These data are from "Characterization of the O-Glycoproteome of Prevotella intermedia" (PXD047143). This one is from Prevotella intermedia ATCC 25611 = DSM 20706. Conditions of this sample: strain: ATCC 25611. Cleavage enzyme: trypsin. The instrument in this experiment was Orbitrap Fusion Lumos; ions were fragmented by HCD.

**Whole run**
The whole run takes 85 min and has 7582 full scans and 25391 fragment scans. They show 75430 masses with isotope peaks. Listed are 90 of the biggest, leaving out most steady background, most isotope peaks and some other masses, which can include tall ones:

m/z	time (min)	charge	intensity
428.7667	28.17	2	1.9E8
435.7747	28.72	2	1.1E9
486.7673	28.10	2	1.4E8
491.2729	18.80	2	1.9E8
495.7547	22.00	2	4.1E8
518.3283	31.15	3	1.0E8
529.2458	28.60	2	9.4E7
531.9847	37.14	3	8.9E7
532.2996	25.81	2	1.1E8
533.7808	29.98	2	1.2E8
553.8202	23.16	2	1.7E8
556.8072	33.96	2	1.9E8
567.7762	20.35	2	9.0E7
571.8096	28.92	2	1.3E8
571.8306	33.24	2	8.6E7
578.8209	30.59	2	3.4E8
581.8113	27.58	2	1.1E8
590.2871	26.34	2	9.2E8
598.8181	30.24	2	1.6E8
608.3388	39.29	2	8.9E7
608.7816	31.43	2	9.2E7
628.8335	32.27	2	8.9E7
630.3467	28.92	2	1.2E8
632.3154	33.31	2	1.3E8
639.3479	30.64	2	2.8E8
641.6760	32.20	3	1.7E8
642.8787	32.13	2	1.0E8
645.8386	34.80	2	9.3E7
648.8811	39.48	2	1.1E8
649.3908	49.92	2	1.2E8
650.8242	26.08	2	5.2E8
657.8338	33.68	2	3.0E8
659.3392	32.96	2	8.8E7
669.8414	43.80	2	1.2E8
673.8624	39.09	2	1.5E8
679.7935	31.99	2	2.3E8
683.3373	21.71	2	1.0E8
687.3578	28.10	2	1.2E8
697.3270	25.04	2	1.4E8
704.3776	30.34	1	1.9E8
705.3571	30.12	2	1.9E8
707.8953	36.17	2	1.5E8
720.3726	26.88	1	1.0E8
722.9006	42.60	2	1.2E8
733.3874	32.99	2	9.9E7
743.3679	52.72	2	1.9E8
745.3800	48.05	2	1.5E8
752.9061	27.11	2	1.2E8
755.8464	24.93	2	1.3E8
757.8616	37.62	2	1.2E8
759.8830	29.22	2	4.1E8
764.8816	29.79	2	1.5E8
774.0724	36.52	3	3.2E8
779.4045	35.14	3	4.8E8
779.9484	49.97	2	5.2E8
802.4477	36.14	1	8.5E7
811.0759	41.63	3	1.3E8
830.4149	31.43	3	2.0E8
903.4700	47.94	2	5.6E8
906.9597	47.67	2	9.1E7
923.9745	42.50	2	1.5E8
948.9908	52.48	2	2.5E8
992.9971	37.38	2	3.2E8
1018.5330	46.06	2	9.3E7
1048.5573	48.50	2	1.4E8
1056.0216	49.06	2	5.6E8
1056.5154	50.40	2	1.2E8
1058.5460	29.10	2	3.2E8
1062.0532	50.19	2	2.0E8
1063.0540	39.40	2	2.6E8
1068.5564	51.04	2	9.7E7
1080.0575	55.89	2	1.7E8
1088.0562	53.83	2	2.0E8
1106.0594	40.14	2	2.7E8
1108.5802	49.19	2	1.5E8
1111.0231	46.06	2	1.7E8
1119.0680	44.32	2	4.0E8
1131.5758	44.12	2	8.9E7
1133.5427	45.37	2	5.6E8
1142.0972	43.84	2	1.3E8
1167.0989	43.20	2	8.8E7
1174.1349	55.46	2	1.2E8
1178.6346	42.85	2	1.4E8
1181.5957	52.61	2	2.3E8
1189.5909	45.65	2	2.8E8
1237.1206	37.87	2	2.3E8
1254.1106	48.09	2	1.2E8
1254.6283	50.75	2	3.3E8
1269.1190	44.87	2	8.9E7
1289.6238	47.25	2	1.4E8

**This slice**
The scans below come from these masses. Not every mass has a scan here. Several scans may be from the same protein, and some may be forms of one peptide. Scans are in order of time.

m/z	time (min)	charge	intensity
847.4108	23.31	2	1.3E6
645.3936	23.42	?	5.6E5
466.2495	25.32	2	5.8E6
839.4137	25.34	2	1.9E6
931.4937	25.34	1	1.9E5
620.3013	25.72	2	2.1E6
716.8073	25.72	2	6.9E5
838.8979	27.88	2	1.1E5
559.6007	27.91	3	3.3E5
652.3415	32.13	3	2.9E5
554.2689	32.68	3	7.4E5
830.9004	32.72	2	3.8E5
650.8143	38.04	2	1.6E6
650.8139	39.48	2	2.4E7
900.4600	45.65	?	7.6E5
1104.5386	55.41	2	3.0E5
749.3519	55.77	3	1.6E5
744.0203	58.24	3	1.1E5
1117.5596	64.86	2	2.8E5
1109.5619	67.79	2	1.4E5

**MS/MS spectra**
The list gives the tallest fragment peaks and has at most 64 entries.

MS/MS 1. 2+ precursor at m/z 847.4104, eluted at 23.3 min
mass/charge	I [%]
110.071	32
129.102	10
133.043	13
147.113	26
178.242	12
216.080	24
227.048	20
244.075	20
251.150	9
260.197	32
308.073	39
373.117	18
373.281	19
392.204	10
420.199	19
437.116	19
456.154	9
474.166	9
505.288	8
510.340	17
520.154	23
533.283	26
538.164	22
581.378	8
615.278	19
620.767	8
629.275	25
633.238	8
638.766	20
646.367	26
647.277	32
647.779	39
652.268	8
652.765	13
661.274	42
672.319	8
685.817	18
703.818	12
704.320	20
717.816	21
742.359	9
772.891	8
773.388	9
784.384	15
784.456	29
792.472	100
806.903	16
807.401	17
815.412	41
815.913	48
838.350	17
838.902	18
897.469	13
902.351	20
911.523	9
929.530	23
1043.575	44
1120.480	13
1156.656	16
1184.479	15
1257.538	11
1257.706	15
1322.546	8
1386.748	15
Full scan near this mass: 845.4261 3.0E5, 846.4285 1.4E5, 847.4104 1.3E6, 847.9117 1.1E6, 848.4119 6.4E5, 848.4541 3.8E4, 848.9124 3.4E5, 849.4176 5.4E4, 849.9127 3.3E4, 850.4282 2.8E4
Peak assignments:
147.113: y1
260.197: y2
373.281: y3
510.340: y4
581.378: y5
792.472: y7
929.530: y8
1043.575: y9
1156.656: y10
1257.706: y11
1386.748: y12
308.073: b2
437.116: b3
538.164: b4
902.351: b7
1184.479: b10
661.274: b11^2
717.816: b12^2
129.102: y1-18
244.075: b2-64
373.117: b3-64
474.166: b4-64
520.154: b4-18
633.238: b5-18
838.350: b7-64
1120.480: b10-64
1257.538: b11-64
652.268: b11-18^2
652.765: b11-17^2
133.043: a1
815.412: prec-64^2
838.902: prec-17^2
251.150: int. HL
420.199: int. HPNA
533.283: int. PNAHL
646.367: int. PNAHLI
110.071: immonium H
815.913: prec-64^2 13C
Top hit: C[Carbamidomethyl]M[Oxidation]ETINHPNAHLIK (99%)

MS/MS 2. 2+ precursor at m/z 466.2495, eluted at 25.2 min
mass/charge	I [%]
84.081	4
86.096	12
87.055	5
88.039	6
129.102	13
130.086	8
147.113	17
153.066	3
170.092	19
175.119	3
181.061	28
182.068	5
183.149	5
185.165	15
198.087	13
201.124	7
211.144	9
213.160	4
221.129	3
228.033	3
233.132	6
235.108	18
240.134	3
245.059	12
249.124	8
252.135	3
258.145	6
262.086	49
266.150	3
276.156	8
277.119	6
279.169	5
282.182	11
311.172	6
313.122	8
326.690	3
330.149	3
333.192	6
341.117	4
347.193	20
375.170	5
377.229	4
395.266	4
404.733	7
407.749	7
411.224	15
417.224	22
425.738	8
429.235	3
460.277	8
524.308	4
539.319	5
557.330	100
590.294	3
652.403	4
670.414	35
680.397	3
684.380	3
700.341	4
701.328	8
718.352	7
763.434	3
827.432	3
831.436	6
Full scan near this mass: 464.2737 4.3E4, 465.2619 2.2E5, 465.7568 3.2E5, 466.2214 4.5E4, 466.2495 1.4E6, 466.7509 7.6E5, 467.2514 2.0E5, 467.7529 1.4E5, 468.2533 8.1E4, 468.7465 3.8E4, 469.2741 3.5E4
Peak assignments:
147.113: y1
276.156: y2
347.193: y3
460.277: y4
557.330: y5
279.169: y5^2
670.414: y6
262.086: b2
375.170: b3
129.102: y1-18
130.086: y1-17
258.145: y2-18
539.319: y5-18
652.403: y6-18
198.087: b2-64
245.059: b2-17
311.172: b3-64
87.055: a1
183.149: int. LP-28
211.144: int. LP
282.182: int. PLA
395.266: int. LPLA
411.224: int. PLAE
84.081: immonium K-17
86.096: immonium L/I
Top hit: NM[Oxidation]LPLAEK (99%)

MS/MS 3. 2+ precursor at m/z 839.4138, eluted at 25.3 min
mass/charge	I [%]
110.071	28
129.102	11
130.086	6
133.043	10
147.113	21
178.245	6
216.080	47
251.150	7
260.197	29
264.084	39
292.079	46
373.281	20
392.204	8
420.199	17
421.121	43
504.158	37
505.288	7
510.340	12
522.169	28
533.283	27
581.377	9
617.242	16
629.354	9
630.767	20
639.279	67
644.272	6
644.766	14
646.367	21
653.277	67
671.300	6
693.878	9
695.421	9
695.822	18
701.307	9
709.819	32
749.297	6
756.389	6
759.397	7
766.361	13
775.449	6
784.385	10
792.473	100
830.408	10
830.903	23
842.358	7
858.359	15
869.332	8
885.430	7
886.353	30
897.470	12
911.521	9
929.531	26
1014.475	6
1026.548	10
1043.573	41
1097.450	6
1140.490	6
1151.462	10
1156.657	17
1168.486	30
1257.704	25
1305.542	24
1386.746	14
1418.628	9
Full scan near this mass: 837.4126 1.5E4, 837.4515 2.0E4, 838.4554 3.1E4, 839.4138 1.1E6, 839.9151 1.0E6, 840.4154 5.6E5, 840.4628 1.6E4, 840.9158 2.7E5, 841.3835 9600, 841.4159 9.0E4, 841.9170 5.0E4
Against scan 1, this peptide measures about 15.99 Da lighter. Shared peaks include that scan's y4, y5, y7, y8, y9, y10, y11 and y12. Moved by the same mass: scan 1's b2 to 292.079, b3 to 421.121, b4 to 522.169, b7 to 886.353, b10 to 1168.486.
Peak assignments:
147.113: y1
260.197: y2
373.281: y3
510.340: y4
581.377: y5
695.421: y6
792.473: y7
929.531: y8
1043.573: y9
1156.657: y10
1257.704: y11
629.354: y11^2
1386.746: y12
693.878: y12^2
759.397: y13^2
292.079: b2
421.121: b3
522.169: b4
749.297: b6
886.353: b7
1097.450: b9
1168.486: b10
1305.542: b11
653.277: b11^2
1418.628: b12
709.819: b12^2
766.361: b13^2
129.102: y1-18
130.086: y1-17
775.449: y7-17
1026.548: y9-17
504.158: b4-18
617.242: b5-18
869.332: b7-17
1151.462: b10-17
644.272: b11-18^2
644.766: b11-17^2
701.307: b12-17^2
133.043: a1
264.084: a2
858.359: a7
1140.490: a10
830.408: prec-18^2
830.903: prec-17^2
251.150: int. HL
420.199: int. HPNA
533.283: int. PNAHL
646.367: int. PNAHLI
110.071: immonium H
Top hit: C[Carbamidomethyl]METINHPNAHLIK (99%)

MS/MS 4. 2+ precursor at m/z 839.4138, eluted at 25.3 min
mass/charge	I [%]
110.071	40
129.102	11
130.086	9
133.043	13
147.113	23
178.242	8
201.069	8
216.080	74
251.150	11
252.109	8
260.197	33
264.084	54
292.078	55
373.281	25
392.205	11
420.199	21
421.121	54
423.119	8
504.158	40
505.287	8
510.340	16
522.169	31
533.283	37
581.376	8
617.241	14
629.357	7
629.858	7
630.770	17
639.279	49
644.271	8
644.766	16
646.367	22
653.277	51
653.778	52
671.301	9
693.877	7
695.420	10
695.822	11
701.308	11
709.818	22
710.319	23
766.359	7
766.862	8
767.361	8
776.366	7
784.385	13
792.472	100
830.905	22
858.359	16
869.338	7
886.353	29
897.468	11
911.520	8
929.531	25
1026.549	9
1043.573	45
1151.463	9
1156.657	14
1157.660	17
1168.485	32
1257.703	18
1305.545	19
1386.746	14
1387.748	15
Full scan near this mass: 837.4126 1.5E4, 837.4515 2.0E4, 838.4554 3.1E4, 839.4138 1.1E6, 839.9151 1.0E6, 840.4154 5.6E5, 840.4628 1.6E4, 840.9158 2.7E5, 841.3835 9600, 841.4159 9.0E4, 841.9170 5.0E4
Same precursor as scan 3 and at about the same time. The peaks in common include that scan's y7, y8, y9, y10, y11, y11^2, y12 and y12^2.
Peak assignments:
147.113: y1
260.197: y2
373.281: y3
510.340: y4
581.376: y5
695.420: y6
792.472: y7
929.531: y8
1043.573: y9
1156.657: y10
1257.703: y11
629.357: y11^2
1386.746: y12
693.877: y12^2
292.078: b2
421.121: b3
522.169: b4
886.353: b7
1168.485: b10
1305.545: b11
653.277: b11^2
709.818: b12^2
766.359: b13^2
129.102: y1-18
130.086: y1-17
1026.549: y9-17
504.158: b4-18
617.241: b5-18
1151.463: b10-17
644.271: b11-18^2
644.766: b11-17^2
701.308: b12-17^2
133.043: a1
264.084: a2
858.359: a7
830.905: prec-17^2
251.150: int. HL
252.109: int. NH
420.199: int. HPNA
533.283: int. PNAHL
646.367: int. PNAHLI
110.071: immonium H
629.858: y11^2 13C
653.778: b11^2 13C
710.319: b12^2 13C
766.862: b13^2 13C
767.361: b13^2 13C2
1157.660: y10 13C
1387.748: y12 13C
Top hit: C[Carbamidomethyl]METINHPNAHLIK (99%)

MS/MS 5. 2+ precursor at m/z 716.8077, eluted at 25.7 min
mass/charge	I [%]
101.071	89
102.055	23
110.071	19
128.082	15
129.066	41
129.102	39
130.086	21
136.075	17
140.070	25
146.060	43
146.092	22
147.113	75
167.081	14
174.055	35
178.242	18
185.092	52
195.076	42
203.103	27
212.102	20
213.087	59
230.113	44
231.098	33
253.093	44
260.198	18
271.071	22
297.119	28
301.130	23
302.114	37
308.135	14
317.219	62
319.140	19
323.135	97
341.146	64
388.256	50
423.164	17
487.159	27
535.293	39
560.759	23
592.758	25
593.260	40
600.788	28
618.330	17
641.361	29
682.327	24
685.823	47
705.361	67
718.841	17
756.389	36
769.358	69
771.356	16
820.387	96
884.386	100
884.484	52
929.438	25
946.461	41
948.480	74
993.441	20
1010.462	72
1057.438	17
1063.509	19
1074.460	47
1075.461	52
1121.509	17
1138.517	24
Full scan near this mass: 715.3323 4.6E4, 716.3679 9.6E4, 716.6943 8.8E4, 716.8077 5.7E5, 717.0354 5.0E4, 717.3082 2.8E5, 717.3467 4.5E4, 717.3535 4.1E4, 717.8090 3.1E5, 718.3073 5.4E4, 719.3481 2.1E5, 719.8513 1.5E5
Peak assignments: no ion series assigned
Top hit: none found

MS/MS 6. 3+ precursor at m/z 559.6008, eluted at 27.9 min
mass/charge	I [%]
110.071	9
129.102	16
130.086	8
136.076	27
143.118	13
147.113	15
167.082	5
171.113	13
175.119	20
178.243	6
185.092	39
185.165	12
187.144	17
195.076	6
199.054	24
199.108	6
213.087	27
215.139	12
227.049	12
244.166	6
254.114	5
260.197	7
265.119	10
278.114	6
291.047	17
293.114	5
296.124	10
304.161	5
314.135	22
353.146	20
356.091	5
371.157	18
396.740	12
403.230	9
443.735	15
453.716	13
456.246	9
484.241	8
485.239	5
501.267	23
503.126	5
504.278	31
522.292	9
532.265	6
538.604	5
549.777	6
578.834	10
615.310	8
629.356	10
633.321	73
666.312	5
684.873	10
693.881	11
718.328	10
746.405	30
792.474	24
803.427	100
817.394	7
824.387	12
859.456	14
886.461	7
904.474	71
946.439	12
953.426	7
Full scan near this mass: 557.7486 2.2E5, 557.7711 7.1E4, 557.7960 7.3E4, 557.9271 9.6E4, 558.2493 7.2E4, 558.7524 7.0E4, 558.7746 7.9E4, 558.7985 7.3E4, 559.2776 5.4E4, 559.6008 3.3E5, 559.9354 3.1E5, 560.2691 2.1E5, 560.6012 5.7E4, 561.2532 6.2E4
Relative to scan 1, this peptide measures about 17.03 Da lighter. Recurring here: scan 1's y1, y2 and y7. Moved by the same mass: scan 1's b2 to 291.047.
Peak assignments:
147.113: y1
260.197: y2
187.144: y3^2
792.474: y7
396.740: y7^2
522.292: y9^2
578.834: y10^2
629.356: y11^2
693.881: y12^2
291.047: b2
129.102: y1-18
130.086: y1-17
684.873: y12-18^2
227.049: b2-64
356.091: b3-64
503.126: b4-18
110.071: immonium H
Top hit: C[Pyro-carbamidomethyl]M[Oxidation]ETINHPNAHLIK (90%)

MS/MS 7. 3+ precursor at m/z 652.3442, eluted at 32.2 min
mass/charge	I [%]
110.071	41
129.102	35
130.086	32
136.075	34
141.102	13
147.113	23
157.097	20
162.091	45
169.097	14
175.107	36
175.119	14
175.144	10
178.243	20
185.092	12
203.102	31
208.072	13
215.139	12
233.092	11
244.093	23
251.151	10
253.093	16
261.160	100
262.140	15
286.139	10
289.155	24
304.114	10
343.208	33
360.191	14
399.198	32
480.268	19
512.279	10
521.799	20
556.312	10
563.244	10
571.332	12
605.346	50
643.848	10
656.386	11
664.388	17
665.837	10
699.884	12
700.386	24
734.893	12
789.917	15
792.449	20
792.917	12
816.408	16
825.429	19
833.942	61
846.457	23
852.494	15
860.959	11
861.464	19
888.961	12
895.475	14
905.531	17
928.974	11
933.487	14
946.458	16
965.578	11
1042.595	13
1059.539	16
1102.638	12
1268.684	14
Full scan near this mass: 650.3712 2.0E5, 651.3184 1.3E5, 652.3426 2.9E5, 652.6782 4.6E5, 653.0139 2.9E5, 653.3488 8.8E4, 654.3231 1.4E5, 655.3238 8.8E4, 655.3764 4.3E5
Peak assignments:
147.113: y1
262.140: y2
399.198: y3
512.279: y4
852.494: y7
965.578: y8
1102.638: y9
833.942: y14^2
289.155: b2
360.191: b3
665.837: b11^2
129.102: y1-18
130.086: y1-17
789.917: y13-17^2
825.429: y14-17^2
261.160: a2
110.071: immonium H
136.075: immonium Y
Top hit: [Delta:H(2)C(2)]-VYAQNNHHLLNIIHDK (85%) / none of these (15%)

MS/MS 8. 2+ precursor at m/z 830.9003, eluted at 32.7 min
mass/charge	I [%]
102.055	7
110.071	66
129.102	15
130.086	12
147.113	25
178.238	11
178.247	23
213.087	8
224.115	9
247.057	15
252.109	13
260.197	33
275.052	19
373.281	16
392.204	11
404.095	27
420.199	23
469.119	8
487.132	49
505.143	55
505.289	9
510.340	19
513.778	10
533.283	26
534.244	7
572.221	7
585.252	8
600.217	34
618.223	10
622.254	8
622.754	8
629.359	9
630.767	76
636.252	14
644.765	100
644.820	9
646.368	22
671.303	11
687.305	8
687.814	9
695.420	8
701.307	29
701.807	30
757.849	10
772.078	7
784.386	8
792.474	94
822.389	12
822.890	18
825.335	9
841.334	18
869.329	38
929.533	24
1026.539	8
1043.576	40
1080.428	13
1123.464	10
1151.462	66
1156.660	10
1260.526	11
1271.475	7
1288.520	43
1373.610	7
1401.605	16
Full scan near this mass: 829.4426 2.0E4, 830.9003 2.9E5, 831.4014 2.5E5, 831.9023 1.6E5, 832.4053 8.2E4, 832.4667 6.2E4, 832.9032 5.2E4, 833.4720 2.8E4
Against scan 6, this peptide measures about 15.99 Da lighter. Recurring here: scan 6's y1, y2, y7 and y11^2. Moved by the same mass: that scan's b2 to 275.052.
Peak assignments:
147.113: y1
260.197: y2
373.281: y3
510.340: y4
695.420: y6
792.474: y7
929.533: y8
1043.576: y9
1156.660: y10
629.359: y11^2
275.052: b2
404.095: b3
505.143: b4
618.223: b5
869.329: b7
1080.428: b9
1151.462: b10
1288.520: b11
644.765: b11^2
1401.605: b12
701.307: b12^2
757.849: b13^2
129.102: y1-18
130.086: y1-17
513.778: y9-17^2
487.132: b4-18
600.217: b5-18
636.252: b11-17^2
247.057: a2
841.334: a7
1123.464: a10
1260.526: a11
1373.610: a12
822.389: prec-17^2
224.115: int. NH-28
252.109: int. NH
420.199: int. HPNA
533.283: int. PNAHL
646.368: int. PNAHLI
102.055: immonium E
110.071: immonium H
701.807: b12^2 13C
822.890: prec-17^2 13C
Top hit: C[Pyro-carbamidomethyl]METINHPNAHLIK (75%) / none of these (25%)

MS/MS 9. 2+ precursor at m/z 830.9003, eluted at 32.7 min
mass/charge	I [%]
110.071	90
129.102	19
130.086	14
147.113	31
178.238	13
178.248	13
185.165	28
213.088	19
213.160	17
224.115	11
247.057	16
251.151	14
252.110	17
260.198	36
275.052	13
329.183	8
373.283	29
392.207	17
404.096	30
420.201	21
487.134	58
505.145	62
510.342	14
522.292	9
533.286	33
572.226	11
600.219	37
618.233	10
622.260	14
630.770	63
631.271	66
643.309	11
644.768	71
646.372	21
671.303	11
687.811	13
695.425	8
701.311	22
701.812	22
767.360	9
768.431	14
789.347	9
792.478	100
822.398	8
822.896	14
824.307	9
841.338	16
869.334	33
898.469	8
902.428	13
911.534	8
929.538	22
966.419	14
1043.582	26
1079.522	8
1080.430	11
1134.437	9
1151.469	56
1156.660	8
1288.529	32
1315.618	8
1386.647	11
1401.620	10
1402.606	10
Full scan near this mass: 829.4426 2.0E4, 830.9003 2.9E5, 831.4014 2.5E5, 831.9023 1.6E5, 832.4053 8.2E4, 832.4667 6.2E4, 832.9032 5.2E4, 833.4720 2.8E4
Compared with scan 6, the neutral mass is about 15.99 Da lighter. The peaks in common include that scan's y1, y2, y7 and y9^2. Shifted by that mass: scan 6's b2 to 275.052.
Peak assignments:
147.113: y1
260.198: y2
373.283: y3
510.342: y4
695.425: y6
792.478: y7
929.538: y8
1043.582: y9
522.292: y9^2
1156.660: y10
275.052: b2
404.096: b3
505.145: b4
618.233: b5
869.334: b7
1080.430: b9
1151.469: b10
1288.529: b11
644.768: b11^2
1401.620: b12
701.311: b12^2
129.102: y1-18
130.086: y1-17
487.134: b4-18
600.219: b5-18
1134.437: b10-17
247.057: a2
841.338: a7
822.398: prec-17^2
224.115: int. NH-28
251.151: int. HL
252.110: int. NH
329.183: int. TIN
420.201: int. HPNA
533.286: int. PNAHL
646.372: int. PNAHLI
110.071: immonium H
701.812: b12^2 13C
822.896: prec-17^2 13C
Top hit: C[Pyro-carbamidomethyl]METINHPNAHLIK (75%) / none of these (25%)

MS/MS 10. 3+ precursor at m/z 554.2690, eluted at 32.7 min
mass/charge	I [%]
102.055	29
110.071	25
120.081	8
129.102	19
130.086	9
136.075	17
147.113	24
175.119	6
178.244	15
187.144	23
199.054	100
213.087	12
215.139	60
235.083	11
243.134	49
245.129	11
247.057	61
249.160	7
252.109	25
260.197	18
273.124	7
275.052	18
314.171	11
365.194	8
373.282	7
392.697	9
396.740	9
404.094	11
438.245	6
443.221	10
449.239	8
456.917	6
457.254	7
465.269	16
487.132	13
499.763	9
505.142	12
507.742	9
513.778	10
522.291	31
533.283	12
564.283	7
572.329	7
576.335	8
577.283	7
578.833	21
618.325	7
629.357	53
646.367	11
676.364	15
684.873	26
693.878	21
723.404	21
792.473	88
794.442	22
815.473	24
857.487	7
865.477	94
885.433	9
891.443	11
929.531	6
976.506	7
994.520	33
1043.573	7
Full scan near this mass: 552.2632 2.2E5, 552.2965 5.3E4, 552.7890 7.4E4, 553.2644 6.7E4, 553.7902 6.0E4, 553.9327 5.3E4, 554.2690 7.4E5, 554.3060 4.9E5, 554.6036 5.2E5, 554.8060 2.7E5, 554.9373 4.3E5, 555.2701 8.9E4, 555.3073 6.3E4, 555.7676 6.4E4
Against scan 6, the neutral mass is about 16.00 Da lighter. Recurring here: that scan's y2, y3^2, y7, y7^2, y9^2, y10^2, y11^2 and y12^2. Shifted by that mass: that scan's b2 to 275.052.
Peak assignments:
147.113: y1
260.197: y2
373.282: y3
187.144: y3^2
792.473: y7
396.740: y7^2
929.531: y8
465.269: y8^2
1043.573: y9
522.291: y9^2
578.833: y10^2
629.357: y11^2
693.878: y12^2
275.052: b2
404.094: b3
505.142: b4
129.102: y1-18
130.086: y1-17
513.778: y9-17^2
684.873: y12-18^2
487.132: b4-18
247.057: a2
215.139: int. TI
252.109: int. NH
365.194: int. INH
533.283: int. PNAHL
646.367: int. PNAHLI
102.055: immonium E
110.071: immonium H
Top hit: C[Pyro-carbamidomethyl]METINHPNAHLIK (75%) / none of these (25%)

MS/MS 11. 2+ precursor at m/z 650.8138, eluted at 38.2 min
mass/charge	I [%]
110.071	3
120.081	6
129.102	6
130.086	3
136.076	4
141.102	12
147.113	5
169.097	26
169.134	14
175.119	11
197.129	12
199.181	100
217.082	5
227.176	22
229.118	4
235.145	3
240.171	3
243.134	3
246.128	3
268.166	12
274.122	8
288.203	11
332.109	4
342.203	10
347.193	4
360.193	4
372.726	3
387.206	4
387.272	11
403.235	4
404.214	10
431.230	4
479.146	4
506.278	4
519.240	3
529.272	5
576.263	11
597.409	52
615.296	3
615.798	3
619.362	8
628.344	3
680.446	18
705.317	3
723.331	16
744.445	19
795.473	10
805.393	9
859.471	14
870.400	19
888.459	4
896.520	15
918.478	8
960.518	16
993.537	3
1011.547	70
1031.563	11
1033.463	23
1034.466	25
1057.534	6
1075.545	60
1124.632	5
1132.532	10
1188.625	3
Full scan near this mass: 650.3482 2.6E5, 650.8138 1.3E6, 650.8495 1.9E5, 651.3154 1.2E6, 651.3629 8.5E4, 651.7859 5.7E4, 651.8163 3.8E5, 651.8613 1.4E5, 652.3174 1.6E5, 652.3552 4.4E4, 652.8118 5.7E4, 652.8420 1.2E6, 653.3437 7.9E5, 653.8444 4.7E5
Peak assignments:
147.113: y1
347.193: y3
404.214: y4
519.240: y5
576.263: y6
723.331: y7
870.400: y8
1033.463: y9
1132.532: y10
615.296: y11^2
169.097: b2
268.166: b3
431.230: b4
129.102: y1-18
130.086: y1-17
705.317: y7-18
141.102: a2
240.171: a3
403.235: a4
360.193: int. PVY
120.081: immonium F
136.076: immonium Y
615.798: y11^2 13C
1034.466: y9 13C
Top hit: APVYFFGN[Deamidated]GAEK (99%)

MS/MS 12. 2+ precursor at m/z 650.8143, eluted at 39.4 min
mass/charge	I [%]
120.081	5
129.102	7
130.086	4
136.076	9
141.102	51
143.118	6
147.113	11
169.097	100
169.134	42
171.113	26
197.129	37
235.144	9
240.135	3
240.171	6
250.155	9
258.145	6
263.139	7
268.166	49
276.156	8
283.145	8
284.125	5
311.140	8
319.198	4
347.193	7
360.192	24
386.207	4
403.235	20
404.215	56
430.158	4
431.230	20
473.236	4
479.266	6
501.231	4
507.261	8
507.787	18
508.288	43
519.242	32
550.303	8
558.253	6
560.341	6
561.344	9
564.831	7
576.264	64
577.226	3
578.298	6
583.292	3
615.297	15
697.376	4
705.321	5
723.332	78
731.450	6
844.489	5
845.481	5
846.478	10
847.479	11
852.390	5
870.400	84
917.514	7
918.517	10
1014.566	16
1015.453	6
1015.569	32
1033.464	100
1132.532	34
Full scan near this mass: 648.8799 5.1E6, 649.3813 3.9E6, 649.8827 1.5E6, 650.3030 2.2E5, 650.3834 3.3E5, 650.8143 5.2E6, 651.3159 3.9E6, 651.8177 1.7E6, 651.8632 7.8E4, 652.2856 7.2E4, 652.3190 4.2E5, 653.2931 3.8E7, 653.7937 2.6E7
The same precursor as scan 11. Shared peaks include that scan's y4, y5, y6, y7, y8, y9, y10 and y11^2.
Peak assignments:
147.113: y1
276.156: y2
347.193: y3
404.215: y4
519.242: y5
576.264: y6
723.332: y7
870.400: y8
1033.464: y9
1132.532: y10
615.297: y11^2
169.097: b2
268.166: b3
431.230: b4
578.298: b5
129.102: y1-18
130.086: y1-17
258.145: y2-18
386.207: y4-18
501.231: y5-18
558.253: y6-18
705.321: y7-18
852.390: y8-18
1015.453: y9-18
250.155: b3-18
141.102: a2
240.171: a3
403.235: a4
550.303: a5
169.134: int. PV-28
197.129: int. PV
235.144: int. VY-28
263.139: int. VY
283.145: int. YF-28
311.140: int. YF
360.192: int. PVY
507.261: int. PVYF
120.081: immonium F
136.076: immonium Y
Top hit: APVYFFGN[Deamidated]GAEK (99%)

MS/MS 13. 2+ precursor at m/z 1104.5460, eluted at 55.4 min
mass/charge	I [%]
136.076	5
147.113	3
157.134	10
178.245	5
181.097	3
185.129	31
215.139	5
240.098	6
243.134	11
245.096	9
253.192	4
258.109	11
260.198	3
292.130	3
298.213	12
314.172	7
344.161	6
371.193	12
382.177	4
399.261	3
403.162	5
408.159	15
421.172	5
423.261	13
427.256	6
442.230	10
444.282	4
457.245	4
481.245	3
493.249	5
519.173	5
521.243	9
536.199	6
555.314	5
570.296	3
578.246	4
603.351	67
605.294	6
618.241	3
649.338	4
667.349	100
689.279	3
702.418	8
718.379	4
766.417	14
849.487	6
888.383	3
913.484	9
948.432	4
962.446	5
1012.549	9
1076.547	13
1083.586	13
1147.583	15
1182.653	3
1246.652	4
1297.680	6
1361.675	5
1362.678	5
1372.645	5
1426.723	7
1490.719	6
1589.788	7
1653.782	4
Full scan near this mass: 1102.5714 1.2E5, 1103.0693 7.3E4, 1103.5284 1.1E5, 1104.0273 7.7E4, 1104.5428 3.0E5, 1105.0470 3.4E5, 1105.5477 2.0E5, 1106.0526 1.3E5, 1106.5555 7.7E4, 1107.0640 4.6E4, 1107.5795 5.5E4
Peak assignments:
147.113: y1
260.198: y2
423.261: y3
570.296: y4
667.349: y5
766.417: y6
913.484: y7
1076.547: y8
1147.583: y9
1246.652: y10
1361.675: y11
1490.719: y12
1653.782: y13
185.129: b2
298.213: b3
427.256: b4
555.314: b5
718.379: b6
962.446: b8
603.351: y5-64
702.418: y6-64
849.487: y7-64
1012.549: y8-64
1083.586: y9-64
1182.653: y10-64
1297.680: y11-64
1426.723: y12-64
1589.788: y13-64
157.134: a2
399.261: a4
215.139: int. LE-28
240.098: int. EQ-18
243.134: int. LE
245.096: int. PM[Oxidation]
258.109: int. EQ
292.130: int. QY
314.172: int. ALE
344.161: int. VPM[Oxidation]
371.193: int. LEQ
382.177: int. AYF
403.162: int. EQY-18
408.159: int. PM[Oxidation]Y
421.172: int. EQY
442.230: int. ALEQ
481.245: int. VAYF
521.243: int. PM[Oxidation]YL
536.199: int. QYED
136.076: immonium Y
1362.678: y11 13C
Top hit: IALEQYEDVAYFVPM[Oxidation]YLK (99%)

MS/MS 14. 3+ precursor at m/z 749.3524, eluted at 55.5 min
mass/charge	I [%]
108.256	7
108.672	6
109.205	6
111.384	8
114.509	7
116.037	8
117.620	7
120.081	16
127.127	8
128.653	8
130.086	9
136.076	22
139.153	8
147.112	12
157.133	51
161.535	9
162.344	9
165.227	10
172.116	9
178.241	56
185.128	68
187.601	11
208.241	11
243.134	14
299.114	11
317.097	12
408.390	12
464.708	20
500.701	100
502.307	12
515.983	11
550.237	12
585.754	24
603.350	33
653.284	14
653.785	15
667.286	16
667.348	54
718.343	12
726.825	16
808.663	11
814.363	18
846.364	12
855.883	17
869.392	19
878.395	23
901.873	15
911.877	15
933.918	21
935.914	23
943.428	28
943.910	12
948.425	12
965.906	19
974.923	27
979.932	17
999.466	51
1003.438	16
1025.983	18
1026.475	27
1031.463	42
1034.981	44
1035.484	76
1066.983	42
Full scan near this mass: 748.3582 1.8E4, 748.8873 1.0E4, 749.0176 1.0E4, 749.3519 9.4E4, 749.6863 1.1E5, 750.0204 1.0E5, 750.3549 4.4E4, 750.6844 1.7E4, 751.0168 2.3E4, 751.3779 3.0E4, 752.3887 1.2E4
Peak assignments:
147.112: y1
667.348: y5
846.364: y13^2
974.923: y15^2
1031.463: y16^2
1066.983: y17^2
185.128: b2
130.086: y1-17
603.350: y5-64
965.906: y15-18^2
999.466: y16-64^2
1034.981: y17-64^2
157.133: a2
120.081: immonium F
136.076: immonium Y
1035.484: y17-64^2 13C
Top hit: IALEQYEDVAYFVPM[Oxidation]YLK with a calcium ion in place of two protons (+37.947 Da); the site is not settled (40%) / none of these (60%)

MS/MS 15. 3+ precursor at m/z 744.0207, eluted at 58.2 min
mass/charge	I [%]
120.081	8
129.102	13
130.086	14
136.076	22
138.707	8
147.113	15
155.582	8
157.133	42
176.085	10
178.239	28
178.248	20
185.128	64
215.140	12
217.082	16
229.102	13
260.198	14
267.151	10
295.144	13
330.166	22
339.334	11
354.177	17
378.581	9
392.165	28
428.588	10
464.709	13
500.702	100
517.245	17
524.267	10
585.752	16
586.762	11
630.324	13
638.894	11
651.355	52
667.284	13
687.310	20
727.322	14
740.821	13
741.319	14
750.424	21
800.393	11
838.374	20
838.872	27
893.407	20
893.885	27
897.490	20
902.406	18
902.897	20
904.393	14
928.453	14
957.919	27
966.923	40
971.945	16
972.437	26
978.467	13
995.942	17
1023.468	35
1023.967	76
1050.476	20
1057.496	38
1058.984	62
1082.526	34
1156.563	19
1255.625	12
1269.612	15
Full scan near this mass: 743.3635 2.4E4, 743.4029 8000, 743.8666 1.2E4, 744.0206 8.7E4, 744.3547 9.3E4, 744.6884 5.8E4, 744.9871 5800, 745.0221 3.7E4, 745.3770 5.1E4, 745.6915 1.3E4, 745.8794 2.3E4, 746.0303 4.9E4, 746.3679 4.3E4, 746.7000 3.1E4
Relative to scan 13, this peptide measures about 21.96 Da heavier. Recurring here: scan 13's b2, y1 and y2.
Peak assignments:
147.113: y1
260.198: y2
651.355: y5
750.424: y6
897.490: y7
838.374: y13^2
902.406: y14^2
966.923: y15^2
1023.468: y16^2
1058.984: y17^2
185.128: b2
129.102: y1-18
130.086: y1-17
893.407: y14-18^2
893.885: y14-17^2
957.919: y15-18^2
1050.476: y17-17^2
157.133: a2
392.165: int. PMY
120.081: immonium F
136.076: immonium Y
838.872: y13^2 13C
1023.967: y16^2 13C
Top hit: IALEQYEDVAYFVPMYLK and a calcium ion in place of two protons (+37.947 Da), position not fixed by the fragments (90%)

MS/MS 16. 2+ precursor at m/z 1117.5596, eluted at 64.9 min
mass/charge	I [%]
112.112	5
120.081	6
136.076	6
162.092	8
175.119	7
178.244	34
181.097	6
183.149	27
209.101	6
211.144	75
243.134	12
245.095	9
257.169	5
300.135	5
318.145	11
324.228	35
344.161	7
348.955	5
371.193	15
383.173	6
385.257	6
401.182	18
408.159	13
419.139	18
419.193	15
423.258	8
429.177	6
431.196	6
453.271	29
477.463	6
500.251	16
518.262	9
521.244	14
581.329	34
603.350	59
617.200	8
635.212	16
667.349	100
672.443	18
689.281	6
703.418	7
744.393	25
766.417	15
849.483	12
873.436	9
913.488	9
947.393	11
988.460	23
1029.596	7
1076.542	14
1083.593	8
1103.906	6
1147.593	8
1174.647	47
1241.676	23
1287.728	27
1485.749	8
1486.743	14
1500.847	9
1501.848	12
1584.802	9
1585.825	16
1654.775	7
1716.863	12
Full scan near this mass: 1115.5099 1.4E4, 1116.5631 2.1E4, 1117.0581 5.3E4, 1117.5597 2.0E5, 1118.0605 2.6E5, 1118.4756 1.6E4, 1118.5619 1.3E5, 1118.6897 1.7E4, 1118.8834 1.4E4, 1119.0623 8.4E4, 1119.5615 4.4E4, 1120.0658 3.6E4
Against scan 13, this peptide measures about 26.03 Da heavier. Recurring here: scan 13's y3, y5, y6, y7, y8 and y9. Moved by the same mass: scan 13's b4 to 453.271, b5 to 581.329, b6 to 744.393, b8 to 988.460.
Peak assignments:
423.258: y3
667.349: y5
766.417: y6
913.488: y7
1076.542: y8
1147.593: y9
211.144: b2
324.228: b3
453.271: b4
581.329: b5
744.393: b6
873.436: b7
988.460: b8
603.350: y5-64
849.483: y7-64
1083.593: y9-64
112.112: a1
183.149: a2
243.134: int. LE
245.095: int. PM[Oxidation]
344.161: int. VPM[Oxidation]
371.193: int. LEQ
408.159: int. PM[Oxidation]Y
521.244: int. PM[Oxidation]YL
120.081: immonium F
136.076: immonium Y
Top hit: [Delta:H(2)C(2)]-IALEQYEDVAYFVPM[Oxidation]YLK (90%)

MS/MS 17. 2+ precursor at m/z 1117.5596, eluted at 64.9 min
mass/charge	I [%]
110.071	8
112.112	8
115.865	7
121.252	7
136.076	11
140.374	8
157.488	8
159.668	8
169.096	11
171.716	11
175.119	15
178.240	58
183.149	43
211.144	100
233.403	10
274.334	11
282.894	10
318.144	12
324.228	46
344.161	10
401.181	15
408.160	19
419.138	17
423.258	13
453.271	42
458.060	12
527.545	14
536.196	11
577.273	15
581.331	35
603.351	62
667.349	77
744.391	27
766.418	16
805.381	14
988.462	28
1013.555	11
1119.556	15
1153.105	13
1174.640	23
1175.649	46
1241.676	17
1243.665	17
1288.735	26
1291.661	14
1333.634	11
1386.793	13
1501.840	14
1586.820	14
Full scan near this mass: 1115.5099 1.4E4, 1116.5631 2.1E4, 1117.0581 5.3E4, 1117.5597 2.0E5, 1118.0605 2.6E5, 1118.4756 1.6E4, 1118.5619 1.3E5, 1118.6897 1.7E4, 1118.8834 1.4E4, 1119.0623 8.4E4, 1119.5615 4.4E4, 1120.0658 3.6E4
The same precursor as scan 16 and at about the same time. Recurring here: that scan's b3, b4, b5, b6, b8, y3, y5 and y6.
Peak assignments:
423.258: y3
667.349: y5
766.418: y6
211.144: b2
324.228: b3
453.271: b4
581.331: b5
744.391: b6
988.462: b8
603.351: y5-64
112.112: a1
183.149: a2
408.160: int. PM[Oxidation]Y
536.196: int. QYED
136.076: immonium Y
Top hit: [Delta:H(2)C(2)]-IALEQYEDVAYFVPM[Oxidation]YLK (85%) / none of these (15%)

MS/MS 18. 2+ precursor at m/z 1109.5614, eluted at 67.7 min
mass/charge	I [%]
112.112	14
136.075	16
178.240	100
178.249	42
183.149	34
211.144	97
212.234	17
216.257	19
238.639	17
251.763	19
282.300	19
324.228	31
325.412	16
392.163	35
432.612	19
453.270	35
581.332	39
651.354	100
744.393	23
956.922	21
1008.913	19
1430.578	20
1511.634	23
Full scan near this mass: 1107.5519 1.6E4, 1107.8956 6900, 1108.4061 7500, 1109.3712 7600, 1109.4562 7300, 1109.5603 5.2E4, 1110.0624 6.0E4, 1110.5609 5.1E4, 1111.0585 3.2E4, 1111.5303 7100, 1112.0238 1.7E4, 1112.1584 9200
Peak assignments:
651.354: y5
211.144: b2
324.228: b3
453.270: b4
581.332: b5
744.393: b6
112.112: a1
183.149: a2
392.163: int. PMY
136.075: immonium Y
Top hit: [Delta:H(2)C(2)]-IALEQYEDVAYFVPMYLK (40%) / none of these (60%)

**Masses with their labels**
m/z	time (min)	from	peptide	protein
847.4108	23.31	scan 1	C[Carbamidomethyl]M[Oxidation]ETINHPNAHLIK	tsaB
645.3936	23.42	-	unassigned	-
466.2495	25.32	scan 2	NM[Oxidation]LPLAEK	tsaB
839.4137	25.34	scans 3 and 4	C[Carbamidomethyl]METINHPNAHLIK	tsaB
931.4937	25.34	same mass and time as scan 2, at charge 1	NM[Oxidation]LPLAEK	tsaB
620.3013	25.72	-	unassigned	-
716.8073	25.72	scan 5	unassigned	-
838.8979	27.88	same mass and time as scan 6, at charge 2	C[Pyro-carbamidomethyl]M[Oxidation]ETINHPNAHLIK	tsaB
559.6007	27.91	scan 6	C[Pyro-carbamidomethyl]M[Oxidation]ETINHPNAHLIK	tsaB
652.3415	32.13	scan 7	[Delta:H(2)C(2)]-VYAQNNHHLLNIIHDK	Lrp/AsnC family transcriptional regulator (A0A2G9IFB0)
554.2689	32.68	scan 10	C[Pyro-carbamidomethyl]METINHPNAHLIK (uncertain)	tsaB, if the peptide is right
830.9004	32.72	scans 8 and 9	C[Pyro-carbamidomethyl]METINHPNAHLIK (uncertain)	tsaB, if the peptide is right
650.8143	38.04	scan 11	APVYFFGN[Deamidated]GAEK	tsaB
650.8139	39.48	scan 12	APVYFFGN[Deamidated]GAEK	tsaB
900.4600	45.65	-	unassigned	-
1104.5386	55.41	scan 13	IALEQYEDVAYFVPM[Oxidation]YLK	tsaB
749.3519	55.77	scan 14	IALEQYEDVAYFVPM[Oxidation]YLK and a calcium ion in place of two protons (+37.947 Da), position not fixed by the fragments (only a guess)	tsaB, if the peptide is right
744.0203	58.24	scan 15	IALEQYEDVAYFVPMYLK and a calcium ion in place of two protons (+37.947 Da), position not fixed by the fragments	tsaB
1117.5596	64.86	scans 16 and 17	[Delta:H(2)C(2)]-IALEQYEDVAYFVPM[Oxidation]YLK	tsaB
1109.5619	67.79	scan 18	[Delta:H(2)C(2)]-IALEQYEDVAYFVPMYLK (only a guess)	tsaB, if the peptide is right

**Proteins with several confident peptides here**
- Scans 1, 2, 3, 4, 6, 11, 12, 13, 15, 16 and 17: 4 peptides of Putative glycoprotease (tsaB, A0A0S3UL85). These scans cover residues 160-185, 193-200 and 202-219 of its 230 residues. Scans 8, 9, 10, 14 and 18 may belong here too.